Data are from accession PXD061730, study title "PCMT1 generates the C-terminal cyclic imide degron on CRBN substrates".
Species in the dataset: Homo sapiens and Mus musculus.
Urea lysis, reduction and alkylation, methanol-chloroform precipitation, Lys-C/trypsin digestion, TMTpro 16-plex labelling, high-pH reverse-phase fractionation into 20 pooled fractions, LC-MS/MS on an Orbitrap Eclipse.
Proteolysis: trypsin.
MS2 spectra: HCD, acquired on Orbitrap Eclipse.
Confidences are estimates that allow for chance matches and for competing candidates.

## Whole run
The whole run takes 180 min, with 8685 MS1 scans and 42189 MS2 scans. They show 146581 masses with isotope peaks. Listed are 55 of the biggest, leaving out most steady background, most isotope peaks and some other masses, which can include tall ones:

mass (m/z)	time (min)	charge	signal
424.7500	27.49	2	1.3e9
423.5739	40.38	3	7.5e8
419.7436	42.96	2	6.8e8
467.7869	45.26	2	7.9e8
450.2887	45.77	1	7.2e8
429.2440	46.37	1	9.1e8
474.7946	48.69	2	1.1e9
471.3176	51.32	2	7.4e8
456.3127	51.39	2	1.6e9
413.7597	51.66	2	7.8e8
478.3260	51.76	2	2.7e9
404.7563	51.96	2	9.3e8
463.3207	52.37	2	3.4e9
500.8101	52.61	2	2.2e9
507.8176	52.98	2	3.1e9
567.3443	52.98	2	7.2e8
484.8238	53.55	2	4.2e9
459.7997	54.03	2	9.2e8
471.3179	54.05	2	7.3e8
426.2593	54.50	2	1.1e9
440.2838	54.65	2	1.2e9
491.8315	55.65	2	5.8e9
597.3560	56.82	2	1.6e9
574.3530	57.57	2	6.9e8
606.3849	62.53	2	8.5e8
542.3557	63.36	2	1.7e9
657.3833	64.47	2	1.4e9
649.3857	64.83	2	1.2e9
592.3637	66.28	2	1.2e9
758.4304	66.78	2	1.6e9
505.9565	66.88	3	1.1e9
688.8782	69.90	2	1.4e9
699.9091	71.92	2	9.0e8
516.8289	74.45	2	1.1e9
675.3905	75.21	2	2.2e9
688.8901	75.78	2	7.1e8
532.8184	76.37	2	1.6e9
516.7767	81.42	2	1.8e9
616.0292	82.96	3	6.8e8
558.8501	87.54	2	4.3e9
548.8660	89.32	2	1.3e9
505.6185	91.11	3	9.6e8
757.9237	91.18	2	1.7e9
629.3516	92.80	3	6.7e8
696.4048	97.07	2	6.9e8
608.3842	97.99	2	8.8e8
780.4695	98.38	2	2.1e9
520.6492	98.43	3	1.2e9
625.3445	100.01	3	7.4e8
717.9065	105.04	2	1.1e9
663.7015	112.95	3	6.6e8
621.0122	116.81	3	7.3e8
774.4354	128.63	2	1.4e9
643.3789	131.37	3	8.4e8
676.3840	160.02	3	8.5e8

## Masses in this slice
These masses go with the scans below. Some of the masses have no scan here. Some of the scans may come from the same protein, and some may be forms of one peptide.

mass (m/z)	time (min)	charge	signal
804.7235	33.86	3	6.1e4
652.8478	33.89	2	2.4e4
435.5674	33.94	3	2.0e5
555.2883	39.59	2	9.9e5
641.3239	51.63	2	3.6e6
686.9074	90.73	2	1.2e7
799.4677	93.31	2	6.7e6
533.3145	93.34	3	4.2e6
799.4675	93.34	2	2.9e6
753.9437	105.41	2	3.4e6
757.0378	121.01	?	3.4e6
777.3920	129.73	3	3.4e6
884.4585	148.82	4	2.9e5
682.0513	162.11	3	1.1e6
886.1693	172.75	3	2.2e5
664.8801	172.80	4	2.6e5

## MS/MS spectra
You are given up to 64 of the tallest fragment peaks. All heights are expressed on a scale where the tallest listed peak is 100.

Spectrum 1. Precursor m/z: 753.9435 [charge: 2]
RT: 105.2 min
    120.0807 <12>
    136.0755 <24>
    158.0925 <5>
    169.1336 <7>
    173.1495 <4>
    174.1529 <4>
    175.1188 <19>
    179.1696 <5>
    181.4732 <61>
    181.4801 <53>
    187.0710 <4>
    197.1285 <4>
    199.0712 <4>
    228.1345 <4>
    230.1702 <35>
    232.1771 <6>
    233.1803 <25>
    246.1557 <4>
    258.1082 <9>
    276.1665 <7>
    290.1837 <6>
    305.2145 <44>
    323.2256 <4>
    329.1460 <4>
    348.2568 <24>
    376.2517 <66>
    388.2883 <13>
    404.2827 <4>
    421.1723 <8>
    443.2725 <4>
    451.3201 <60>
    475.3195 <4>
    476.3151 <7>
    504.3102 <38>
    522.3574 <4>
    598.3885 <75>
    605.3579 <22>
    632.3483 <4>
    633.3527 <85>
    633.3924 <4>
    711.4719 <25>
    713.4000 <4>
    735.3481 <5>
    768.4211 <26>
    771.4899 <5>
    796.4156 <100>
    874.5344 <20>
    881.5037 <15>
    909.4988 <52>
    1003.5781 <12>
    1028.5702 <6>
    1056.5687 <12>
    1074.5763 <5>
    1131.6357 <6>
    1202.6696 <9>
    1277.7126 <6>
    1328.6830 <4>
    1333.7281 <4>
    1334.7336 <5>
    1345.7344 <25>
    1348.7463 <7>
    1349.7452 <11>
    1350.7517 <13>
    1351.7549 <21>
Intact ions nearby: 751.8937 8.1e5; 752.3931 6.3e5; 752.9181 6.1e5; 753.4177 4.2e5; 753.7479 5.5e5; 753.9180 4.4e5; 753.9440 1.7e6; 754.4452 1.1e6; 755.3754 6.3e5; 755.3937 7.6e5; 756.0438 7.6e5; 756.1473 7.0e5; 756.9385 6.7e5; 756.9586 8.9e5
Peaks accounted for:
m/z 796.42: b(4)
m/z 633.35: b(3)
m/z 598.39: y(2)
m/z 376.25: b(1)
m/z 451.32: y(1)
m/z 909.50: b(5)
m/z 305.21: tag ion
m/z 504.31: b(2)
m/z 768.42: a(4)
m/z 711.47: y(3)
m/z 136.08: Imm-Y
m/z 348.26: a(1)
m/z 605.36: a(3)
m/z 874.53: y(4)
m/z 881.50: a(5)
m/z 1056.57: b(6)
m/z 1003.58: y(5)
m/z 120.08: Imm-F
m/z 258.11: int. QE
m/z 421.17: int. QEY
m/z 476.32: a(2)
m/z 1131.64: y(6)
m/z 1028.57: a(6)
Proposed sequence: (+304.21)-AQEYIFK(+304.21) (prob. 0.99)
Protein: Dedicator of cytokinesis protein 4 (Dock4, P59764)

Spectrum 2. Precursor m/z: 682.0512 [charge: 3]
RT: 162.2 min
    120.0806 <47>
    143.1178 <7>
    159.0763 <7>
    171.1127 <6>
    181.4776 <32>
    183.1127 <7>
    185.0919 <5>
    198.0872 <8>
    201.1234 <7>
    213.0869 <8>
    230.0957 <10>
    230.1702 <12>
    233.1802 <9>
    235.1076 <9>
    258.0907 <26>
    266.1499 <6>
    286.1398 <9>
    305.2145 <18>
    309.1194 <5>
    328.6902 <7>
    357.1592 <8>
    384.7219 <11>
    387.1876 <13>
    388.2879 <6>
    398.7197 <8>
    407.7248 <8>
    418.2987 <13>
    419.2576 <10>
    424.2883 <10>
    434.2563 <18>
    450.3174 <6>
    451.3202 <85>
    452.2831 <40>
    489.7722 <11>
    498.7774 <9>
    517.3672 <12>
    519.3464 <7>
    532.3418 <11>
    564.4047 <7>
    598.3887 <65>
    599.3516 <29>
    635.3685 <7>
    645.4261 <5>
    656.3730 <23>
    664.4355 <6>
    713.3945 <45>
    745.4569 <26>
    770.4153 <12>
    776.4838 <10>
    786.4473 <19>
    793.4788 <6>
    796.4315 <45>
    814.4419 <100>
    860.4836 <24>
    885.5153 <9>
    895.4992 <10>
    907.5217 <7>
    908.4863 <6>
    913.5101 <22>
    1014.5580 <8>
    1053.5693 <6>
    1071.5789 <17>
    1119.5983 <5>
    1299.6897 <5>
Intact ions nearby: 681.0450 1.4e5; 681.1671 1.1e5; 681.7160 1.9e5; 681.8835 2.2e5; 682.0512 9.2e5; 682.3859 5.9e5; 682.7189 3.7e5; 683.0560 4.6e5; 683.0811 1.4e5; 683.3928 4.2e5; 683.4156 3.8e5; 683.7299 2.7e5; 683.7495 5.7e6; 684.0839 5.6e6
Peaks accounted for:
m/z 814.44: b(5)
m/z 451.32: y(1)
m/z 598.39: y(2)
m/z 120.08: Imm-F
m/z 713.39: b(4)
m/z 796.43: b(5)-H2O
m/z 452.28: b(1)
m/z 599.35: b(2)
m/z 745.46: y(3)
m/z 860.48: y(4)
m/z 656.37: b(3)
m/z 913.51: b(6)
m/z 786.45: a(5)
m/z 305.21: tag ion
m/z 1071.58: b(8)
m/z 387.19: int. TGLD
m/z 424.29: a(1)
m/z 895.50: b(6)-H2O
m/z 286.14: int. GLD
m/z 885.52: a(6)
m/z 1014.56: b(7)
m/z 201.12: int. TV
m/z 143.12: int. GL-CO
m/z 159.08: int. GT
m/z 183.11: int. TV-H2O
m/z 171.11: int. GL
m/z 1053.57: b(8)-H2O
m/z 1299.69: b(10)
Proposed sequence: (+304.21)-FFGGTVTGLDFFK(+304.21) (prob. 0.99)
Protein: Bridge-like lipid transfer protein family member 1 (Bltp1, A2AAE1)

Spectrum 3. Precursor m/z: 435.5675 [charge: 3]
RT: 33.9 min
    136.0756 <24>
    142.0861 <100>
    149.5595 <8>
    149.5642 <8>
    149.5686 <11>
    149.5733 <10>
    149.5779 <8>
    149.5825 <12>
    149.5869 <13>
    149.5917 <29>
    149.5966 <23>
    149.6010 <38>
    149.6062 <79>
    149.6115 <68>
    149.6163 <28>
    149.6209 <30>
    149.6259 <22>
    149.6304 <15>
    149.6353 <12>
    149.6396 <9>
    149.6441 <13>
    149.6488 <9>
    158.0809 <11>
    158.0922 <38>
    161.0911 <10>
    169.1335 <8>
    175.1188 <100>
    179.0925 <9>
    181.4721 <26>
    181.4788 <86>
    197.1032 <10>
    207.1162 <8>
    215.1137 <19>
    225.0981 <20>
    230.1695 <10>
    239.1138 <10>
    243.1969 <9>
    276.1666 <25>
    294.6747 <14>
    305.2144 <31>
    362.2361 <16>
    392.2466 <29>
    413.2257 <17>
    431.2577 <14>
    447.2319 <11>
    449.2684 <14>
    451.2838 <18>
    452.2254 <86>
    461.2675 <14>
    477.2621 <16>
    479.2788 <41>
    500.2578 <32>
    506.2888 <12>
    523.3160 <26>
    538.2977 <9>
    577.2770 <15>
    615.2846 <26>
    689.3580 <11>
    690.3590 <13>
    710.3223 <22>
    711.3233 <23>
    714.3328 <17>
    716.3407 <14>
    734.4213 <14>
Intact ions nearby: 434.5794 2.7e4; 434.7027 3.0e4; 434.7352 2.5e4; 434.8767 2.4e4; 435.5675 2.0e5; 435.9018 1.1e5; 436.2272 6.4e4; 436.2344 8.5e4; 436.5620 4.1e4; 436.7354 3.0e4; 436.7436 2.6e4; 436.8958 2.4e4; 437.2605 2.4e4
Peaks accounted for:
m/z 175.12: y(1)
m/z 479.28: b(2)
m/z 158.09: y(1)-NH3
m/z 305.21: tag ion
m/z 392.25: b(1)
m/z 276.17: y(2)
m/z 215.11: y(4)-H2O++
m/z 451.28: a(2)
m/z 461.27: b(2)-H2O
m/z 447.23: y(4)
m/z 689.36: y(6)
Proposed sequence: (+304.21)-SSHLENGTR (prob. 0.98)
Protein: Dedicator of cytokinesis protein 4 (Dock4, P59764)

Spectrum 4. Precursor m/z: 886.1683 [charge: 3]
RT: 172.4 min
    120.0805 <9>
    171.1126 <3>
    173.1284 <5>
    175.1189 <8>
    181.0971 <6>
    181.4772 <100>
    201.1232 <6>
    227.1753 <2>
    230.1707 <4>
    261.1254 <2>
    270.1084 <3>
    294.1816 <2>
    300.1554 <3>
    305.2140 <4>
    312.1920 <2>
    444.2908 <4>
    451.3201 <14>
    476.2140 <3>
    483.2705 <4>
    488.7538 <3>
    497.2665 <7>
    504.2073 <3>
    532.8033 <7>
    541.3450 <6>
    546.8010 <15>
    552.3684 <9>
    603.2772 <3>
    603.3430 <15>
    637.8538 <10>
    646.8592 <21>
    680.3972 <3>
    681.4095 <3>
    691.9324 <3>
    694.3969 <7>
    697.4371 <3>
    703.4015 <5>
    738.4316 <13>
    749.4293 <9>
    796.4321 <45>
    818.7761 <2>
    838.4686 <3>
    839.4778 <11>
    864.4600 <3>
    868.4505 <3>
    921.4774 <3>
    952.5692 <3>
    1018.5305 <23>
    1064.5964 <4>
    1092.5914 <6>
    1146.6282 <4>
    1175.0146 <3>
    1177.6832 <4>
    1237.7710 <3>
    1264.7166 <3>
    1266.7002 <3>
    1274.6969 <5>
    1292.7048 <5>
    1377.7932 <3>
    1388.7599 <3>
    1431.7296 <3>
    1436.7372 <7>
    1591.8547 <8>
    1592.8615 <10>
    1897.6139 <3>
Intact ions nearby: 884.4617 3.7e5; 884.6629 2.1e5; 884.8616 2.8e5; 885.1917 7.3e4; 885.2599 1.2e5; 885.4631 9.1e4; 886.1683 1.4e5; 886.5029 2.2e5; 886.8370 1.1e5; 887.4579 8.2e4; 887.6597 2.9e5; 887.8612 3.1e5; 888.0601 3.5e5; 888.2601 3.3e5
Peaks accounted for:
m/z 796.43: b(12)++
m/z 646.86: b(9)++
m/z 603.34: b(8)++
m/z 546.80: b(7)++
m/z 451.32: y(1)
m/z 738.43: y(4)
m/z 839.48: y(5)
m/z 637.85: b(9)-H2O++
m/z 1592.86: b(12) iso1
m/z 552.37: y(2)
m/z 120.08: Imm-F
m/z 1591.85: b(12)
m/z 694.40: b(10)-H2O++
m/z 497.27: b(6)++
m/z 1092.59: b(7)
m/z 541.35: b(2)-NH3
m/z 201.12: int. LS
m/z 1274.70: b(9)-H2O
m/z 703.40: b(10)++
m/z 1292.70: b(9)
m/z 173.13: int. LS-CO
m/z 1064.60: a(7)
m/z 305.21: tag ion
m/z 300.16: int. IAD
m/z 171.11: int. AV
m/z 952.57: y(6)
m/z 681.41: y(3)
m/z 1388.76: b(10)-NH3
m/z 1264.72: a(9)
m/z 488.75: b(6)-NH3++
m/z 227.18: int. LL
Proposed sequence: (+304.21)-RPFGC(+57.02)AVLSIADLLTGETK(+304.21) (prob. 0.99)
Protein: Dedicator of cytokinesis protein 4 (Dock4, P59764)

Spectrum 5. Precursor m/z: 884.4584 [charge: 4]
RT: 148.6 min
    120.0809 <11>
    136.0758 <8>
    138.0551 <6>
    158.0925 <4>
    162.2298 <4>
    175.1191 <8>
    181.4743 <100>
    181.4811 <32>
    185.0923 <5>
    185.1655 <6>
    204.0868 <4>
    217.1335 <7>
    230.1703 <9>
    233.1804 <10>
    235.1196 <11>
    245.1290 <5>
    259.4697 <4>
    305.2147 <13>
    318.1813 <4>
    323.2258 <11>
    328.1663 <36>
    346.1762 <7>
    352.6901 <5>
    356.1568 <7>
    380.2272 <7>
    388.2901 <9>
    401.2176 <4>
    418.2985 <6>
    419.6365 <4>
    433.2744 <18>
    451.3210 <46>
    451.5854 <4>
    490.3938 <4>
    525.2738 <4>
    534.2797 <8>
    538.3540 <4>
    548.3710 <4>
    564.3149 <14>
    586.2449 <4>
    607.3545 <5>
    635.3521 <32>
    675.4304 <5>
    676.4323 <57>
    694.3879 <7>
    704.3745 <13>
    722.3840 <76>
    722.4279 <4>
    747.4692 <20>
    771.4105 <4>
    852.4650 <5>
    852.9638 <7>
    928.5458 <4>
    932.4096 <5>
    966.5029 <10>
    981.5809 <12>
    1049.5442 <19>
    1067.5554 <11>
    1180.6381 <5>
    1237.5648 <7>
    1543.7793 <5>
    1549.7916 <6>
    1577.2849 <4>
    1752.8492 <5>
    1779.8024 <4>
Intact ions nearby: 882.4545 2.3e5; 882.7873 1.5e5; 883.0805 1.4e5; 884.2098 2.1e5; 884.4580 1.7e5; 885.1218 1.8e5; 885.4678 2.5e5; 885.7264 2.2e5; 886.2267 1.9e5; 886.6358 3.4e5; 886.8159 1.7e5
Peaks accounted for:
m/z 722.38: b(4)
m/z 676.43: y(3)
m/z 451.32: y(1)
m/z 328.17: int. PFT-H2O
m/z 635.35: b(3)
m/z 747.47: y(4)
m/z 1049.54: b(7)-H2O
m/z 433.27: b(1)
m/z 564.31: b(2)
m/z 704.37: b(4)-H2O
m/z 305.21: tag ion
m/z 981.58: y(6)
m/z 235.12: int. PH
m/z 1067.56: b(7)
m/z 120.08: Imm-F
m/z 966.50: b(6)
m/z 346.18: int. PFT
m/z 356.16: int. PSGN
m/z 694.39: a(4)
m/z 217.13: int. PF-CO
m/z 185.09: int. SP
m/z 1180.64: b(8)
m/z 245.13: int. PF
m/z 607.35: a(3)
Proposed sequence: (+304.21)-QMASPFTLVIDDPSGNSFVENPHAPQK(+304.21) (prob. 0.90)
Protein: Zinc finger protein ZPR1 (Zpr1, Q62384)

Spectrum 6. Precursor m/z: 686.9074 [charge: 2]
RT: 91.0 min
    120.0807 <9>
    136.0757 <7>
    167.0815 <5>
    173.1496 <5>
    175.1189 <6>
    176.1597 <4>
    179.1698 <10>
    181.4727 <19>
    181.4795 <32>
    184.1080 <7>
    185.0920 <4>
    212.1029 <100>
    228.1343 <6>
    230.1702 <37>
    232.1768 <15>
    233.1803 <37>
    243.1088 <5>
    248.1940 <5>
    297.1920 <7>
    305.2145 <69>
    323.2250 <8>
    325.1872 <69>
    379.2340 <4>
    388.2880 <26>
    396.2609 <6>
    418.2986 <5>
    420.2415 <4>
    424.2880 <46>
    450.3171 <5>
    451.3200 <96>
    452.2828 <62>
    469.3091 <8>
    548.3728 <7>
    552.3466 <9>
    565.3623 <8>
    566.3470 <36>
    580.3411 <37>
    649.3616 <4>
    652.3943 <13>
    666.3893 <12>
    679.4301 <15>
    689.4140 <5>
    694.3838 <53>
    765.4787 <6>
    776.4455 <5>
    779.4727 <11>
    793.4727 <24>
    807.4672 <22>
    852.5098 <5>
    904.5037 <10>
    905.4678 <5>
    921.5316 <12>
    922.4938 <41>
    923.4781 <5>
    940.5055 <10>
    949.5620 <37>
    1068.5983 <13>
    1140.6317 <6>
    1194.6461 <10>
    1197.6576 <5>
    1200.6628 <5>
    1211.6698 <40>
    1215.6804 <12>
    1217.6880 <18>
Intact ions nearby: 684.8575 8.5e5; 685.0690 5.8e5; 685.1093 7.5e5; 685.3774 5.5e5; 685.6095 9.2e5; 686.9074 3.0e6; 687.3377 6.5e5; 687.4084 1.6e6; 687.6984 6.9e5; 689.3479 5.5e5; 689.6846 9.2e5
Peaks accounted for:
m/z 451.32: y(1)
m/z 305.21: tag ion
m/z 452.28: b(1)
m/z 424.29: a(1)
m/z 922.49: b(6)
m/z 580.34: b(3)
m/z 793.47: y(4)
m/z 921.53: y(6)
m/z 904.50: y(6)-NH3
m/z 120.08: Imm-F
m/z 552.35: a(3)
m/z 565.36: y(2)
m/z 905.47: b(6)-NH3
m/z 776.45: y(4)-NH3
Proposed sequence: (+304.21)-FGADINK(+304.21) (prob. 0.65)
Protein: Synaptonemal complex protein 3 (Sycp3, P70281), if the peptide is right

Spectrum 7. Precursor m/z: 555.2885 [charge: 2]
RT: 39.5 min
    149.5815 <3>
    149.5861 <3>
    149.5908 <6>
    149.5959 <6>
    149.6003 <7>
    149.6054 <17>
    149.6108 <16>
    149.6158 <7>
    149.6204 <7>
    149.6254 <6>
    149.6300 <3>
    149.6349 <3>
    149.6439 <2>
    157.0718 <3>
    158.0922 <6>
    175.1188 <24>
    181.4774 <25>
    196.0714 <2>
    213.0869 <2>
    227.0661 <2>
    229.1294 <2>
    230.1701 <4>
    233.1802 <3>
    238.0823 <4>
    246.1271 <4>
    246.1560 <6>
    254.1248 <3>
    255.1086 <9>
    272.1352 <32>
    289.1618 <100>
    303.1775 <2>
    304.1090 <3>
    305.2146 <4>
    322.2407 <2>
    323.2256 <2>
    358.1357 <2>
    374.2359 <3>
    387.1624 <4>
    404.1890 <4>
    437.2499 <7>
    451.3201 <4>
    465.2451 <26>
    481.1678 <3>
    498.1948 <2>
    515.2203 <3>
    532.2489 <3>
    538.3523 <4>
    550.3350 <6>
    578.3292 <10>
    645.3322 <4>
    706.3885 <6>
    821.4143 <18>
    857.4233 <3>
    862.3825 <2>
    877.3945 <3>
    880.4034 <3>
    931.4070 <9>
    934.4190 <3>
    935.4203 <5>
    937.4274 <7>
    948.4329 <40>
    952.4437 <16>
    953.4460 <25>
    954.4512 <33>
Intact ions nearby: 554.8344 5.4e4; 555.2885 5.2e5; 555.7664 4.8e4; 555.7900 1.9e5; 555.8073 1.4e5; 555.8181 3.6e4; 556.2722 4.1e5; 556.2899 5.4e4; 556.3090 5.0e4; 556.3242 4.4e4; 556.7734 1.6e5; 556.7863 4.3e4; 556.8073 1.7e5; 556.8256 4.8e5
Peaks accounted for: nothing assigned
Proposed sequence: unknown

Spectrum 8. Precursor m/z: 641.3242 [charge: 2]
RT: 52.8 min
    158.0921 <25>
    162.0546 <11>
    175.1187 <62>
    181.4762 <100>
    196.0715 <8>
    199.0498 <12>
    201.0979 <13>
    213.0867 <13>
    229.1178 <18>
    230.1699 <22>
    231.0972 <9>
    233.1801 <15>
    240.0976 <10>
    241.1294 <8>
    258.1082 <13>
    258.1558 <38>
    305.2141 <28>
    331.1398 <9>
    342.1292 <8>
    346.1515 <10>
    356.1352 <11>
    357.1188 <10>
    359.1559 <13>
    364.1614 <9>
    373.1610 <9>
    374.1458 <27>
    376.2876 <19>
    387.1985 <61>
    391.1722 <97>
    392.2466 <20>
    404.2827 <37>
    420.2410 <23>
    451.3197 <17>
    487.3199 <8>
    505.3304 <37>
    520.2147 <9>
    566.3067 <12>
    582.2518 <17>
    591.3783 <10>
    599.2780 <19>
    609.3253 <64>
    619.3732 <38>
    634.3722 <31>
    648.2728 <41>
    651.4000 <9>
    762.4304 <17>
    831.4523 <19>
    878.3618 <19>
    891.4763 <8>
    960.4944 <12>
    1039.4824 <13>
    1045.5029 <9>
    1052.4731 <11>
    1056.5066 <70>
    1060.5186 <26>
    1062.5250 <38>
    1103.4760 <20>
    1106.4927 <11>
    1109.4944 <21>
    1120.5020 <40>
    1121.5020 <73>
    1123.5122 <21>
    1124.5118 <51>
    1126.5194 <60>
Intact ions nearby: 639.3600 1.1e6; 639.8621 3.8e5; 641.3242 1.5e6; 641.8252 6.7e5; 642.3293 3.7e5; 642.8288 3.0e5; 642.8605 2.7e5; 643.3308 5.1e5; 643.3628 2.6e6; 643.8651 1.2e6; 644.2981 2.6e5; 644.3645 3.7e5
Peaks accounted for:
m/z 609.33: parent-CH4SO++
m/z 175.12: y(1)
m/z 387.20: y(3)-CH4SO
m/z 258.16: y(2)-CH4SO
m/z 619.37: b(3)
m/z 505.33: b(2)
m/z 305.21: tag ion
m/z 158.09: y(1)-NH3
m/z 392.25: b(1)
m/z 831.45: b(5)
m/z 599.28: y(5)-CH4SO
m/z 960.49: b(6)
m/z 591.38: a(3)
m/z 487.32: b(2)-H2O
Proposed sequence: (+304.21)-SLNPDEM(+15.99)R (prob. 0.90)
Protein: Importin subunit alpha-5 (Kpna1, Q60960)

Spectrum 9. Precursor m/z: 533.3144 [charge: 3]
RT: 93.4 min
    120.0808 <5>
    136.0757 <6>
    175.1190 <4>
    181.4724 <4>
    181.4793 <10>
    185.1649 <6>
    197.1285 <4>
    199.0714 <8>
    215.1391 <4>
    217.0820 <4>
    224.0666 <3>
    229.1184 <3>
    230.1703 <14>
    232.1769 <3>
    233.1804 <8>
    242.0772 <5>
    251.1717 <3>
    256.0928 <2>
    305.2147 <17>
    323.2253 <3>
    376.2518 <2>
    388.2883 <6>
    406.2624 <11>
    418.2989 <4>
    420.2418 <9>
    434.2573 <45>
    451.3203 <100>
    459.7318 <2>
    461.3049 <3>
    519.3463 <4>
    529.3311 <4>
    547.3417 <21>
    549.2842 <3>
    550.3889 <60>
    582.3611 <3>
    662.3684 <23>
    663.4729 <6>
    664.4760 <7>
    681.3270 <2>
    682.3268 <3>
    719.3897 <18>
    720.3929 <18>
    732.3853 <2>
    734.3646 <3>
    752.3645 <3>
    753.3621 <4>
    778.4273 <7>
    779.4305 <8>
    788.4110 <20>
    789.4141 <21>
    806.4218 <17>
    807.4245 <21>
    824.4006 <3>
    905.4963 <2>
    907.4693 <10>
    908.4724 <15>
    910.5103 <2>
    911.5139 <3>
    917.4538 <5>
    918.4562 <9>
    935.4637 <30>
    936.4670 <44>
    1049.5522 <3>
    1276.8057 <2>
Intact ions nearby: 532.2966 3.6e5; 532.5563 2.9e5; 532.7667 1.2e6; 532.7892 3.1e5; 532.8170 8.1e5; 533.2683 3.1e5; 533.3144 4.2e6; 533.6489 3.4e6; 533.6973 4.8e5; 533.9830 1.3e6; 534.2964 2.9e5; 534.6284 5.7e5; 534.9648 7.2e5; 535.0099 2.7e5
Peaks accounted for:
m/z 451.32: y(1)
m/z 550.39: y(2)
m/z 434.26: b(1)
m/z 935.46: b(6)
m/z 662.37: b(3)
m/z 547.34: b(2)
m/z 788.41: b(5)-H2O
m/z 719.39: b(4)
m/z 305.21: tag ion
m/z 806.42: b(5)
m/z 406.26: a(1)
m/z 907.47: a(6)
m/z 199.07: int. SE-H2O
m/z 778.43: a(5)
m/z 663.47: y(3)
m/z 917.45: b(6)-H2O
m/z 519.35: a(2)
m/z 529.33: b(2)-H2O
m/z 217.08: int. SE
m/z 229.12: int. ID
Proposed sequence: (+304.21)-EIDGSEIVK(+304.21) (prob. 0.99)
Protein: Dedicator of cytokinesis protein 4 (Dock4, P59764)

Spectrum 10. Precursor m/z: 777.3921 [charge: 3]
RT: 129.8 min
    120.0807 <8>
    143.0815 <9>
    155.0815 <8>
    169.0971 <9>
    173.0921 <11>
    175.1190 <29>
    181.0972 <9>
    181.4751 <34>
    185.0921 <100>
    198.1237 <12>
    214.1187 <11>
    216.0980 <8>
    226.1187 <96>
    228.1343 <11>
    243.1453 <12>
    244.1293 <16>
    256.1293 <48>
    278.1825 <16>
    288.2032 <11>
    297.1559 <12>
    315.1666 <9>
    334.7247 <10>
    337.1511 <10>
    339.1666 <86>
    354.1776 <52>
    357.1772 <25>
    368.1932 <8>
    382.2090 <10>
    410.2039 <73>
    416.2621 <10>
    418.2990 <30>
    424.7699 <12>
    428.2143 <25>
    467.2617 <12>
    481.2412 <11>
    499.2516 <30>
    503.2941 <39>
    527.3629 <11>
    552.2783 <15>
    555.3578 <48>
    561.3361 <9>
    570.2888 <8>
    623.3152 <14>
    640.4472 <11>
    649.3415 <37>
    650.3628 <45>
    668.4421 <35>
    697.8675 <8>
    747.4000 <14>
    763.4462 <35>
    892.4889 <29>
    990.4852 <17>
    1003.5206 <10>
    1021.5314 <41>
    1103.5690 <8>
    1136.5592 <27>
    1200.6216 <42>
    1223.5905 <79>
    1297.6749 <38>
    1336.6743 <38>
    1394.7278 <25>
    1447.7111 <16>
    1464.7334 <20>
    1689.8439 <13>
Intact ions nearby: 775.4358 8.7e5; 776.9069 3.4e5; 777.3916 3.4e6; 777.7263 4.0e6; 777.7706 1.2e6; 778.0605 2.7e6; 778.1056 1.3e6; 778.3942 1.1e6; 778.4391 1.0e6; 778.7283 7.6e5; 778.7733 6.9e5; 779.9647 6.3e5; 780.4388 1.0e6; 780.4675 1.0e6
Peaks accounted for:
m/z 185.09: b(2)
m/z 226.12: int. PQ
m/z 339.17: b(4)-H2O
m/z 1223.59: y(10)
m/z 410.20: b(5)-H2O
m/z 354.18: int. PQQ
m/z 256.13: b(3)
m/z 650.36: y(5)
m/z 1021.53: y(8)
m/z 503.29: y(4)
m/z 1336.67: y(11)
m/z 763.45: y(6)
m/z 499.25: b(6)
m/z 175.12: y(1)
m/z 892.49: y(7)
m/z 1136.56: y(9)
m/z 357.18: b(4)
m/z 428.21: b(5)
m/z 1464.73: y(12)
m/z 1447.71: y(12)-NH3
m/z 244.13: int. AAT
m/z 552.28: b(7)-H2O
m/z 623.32: b(8)-H2O
m/z 1689.84: y(14)
m/z 198.12: int. PQ-CO
m/z 297.16: int. APQ
m/z 467.26: int. PQQL
m/z 243.15: y(4)-H2O++
m/z 288.20: y(2)
m/z 228.13: a(3)
m/z 481.24: b(6)-H2O
m/z 214.12: int. AAA
m/z 173.09: int. AT
m/z 1003.52: y(8)-H2O
m/z 416.26: y(3)
m/z 143.08: int. AA
m/z 315.17: int. AATA
m/z 169.10: int. AP
m/z 570.29: b(7)
m/z 120.08: Imm-F
m/z 155.08: int. AT-H2O
m/z 368.19: int. AAPQ
m/z 216.10: int. SQ
Proposed sequence: (+42.01)-AAATAAAAPQQLSDEELFSQLR (prob. 0.99)
Protein: Inner nuclear membrane protein Man1 (Lemd3, Q9WU40)
Probably mixed in: (+304.21)-LHLPTAPPPLNEGESLVSR (3+, m/z 777.77): b(2) 555.36, y(5) 561.34, b(3) 668.44, y(7) 747.40, y(9) 990.49, y(10) 1103.57, y(11) 1200.62, y(12) 1297.67, y(13) 1394.73

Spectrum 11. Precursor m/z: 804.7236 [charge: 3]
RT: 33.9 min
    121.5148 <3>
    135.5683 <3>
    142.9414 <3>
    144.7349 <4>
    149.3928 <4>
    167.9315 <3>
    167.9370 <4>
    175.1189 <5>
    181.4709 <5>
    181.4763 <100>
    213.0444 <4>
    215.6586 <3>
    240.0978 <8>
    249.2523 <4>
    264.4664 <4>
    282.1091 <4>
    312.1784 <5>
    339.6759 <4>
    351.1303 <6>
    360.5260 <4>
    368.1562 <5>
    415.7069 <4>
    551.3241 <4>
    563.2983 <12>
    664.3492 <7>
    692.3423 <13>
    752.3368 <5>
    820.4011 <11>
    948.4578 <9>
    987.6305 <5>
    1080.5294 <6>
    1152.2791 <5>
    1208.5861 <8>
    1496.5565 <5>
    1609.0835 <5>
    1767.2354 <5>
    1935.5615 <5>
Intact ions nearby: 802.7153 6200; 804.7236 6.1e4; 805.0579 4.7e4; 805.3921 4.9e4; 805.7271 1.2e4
Peaks accounted for:
m/z 692.34: b(3)
m/z 563.30: b(2)
m/z 820.40: b(4)
m/z 948.46: b(5)
m/z 1208.59: y(9)
m/z 664.35: a(3)
m/z 1080.53: y(8)
m/z 312.18: y(2)
m/z 175.12: y(1)
Proposed sequence: (+304.21)-EEEQQQQQQQQQQQHR (prob. 0.98)
Protein: Inner nuclear membrane protein Man1 (Lemd3, Q9WU40)

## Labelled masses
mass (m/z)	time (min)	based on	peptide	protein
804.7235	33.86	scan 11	(+304.21)-EEEQQQQQQQQQQQHR	Lemd3
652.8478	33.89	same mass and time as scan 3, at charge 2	(+304.21)-SSHLENGTR	Dock4
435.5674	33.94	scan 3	(+304.21)-SSHLENGTR	Dock4
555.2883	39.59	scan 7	unlabelled	-
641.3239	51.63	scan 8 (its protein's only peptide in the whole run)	(+304.21)-SLNPDEM(+15.99)R	Kpna1 (rests on one peptide)
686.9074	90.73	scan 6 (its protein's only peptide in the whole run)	(+304.21)-FGADINK(+304.21) (uncertain)	Sycp3, if the peptide is right (rests on one peptide)
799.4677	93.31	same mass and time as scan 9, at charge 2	(+304.21)-EIDGSEIVK(+304.21)	Dock4
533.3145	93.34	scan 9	(+304.21)-EIDGSEIVK(+304.21)	Dock4
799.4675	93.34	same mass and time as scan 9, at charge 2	(+304.21)-EIDGSEIVK(+304.21)	Dock4
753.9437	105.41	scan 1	(+304.21)-AQEYIFK(+304.21)	Dock4
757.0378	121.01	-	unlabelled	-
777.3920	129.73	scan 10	(+42.01)-AAATAAAAPQQLSDEELFSQLR	Lemd3
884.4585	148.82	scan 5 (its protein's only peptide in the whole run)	(+304.21)-QMASPFTLVIDDPSGNSFVENPHAPQK(+304.21)	Zpr1 (rests on one peptide)
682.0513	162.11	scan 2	(+304.21)-FFGGTVTGLDFFK(+304.21)	Bltp1
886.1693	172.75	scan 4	(+304.21)-RPFGC(+57.02)AVLSIADLLTGETK(+304.21)	Dock4
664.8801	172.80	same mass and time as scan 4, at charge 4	(+304.21)-RPFGC(+57.02)AVLSIADLLTGETK(+304.21)	Dock4

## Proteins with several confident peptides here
- Scans 1, 3, 4 and 9: 4 peptides of Dedicator of cytokinesis protein 4 (Dock4, P59764). These scans cover residues 299-317, 606-614, 704-710 and 1952-1960 of its 1978 residues.
- Scans 10 and 11: 2 peptides of Inner nuclear membrane protein Man1 (Lemd3, Q9WU40). These scans cover residues 2-23 and 49-64 of its 921 residues.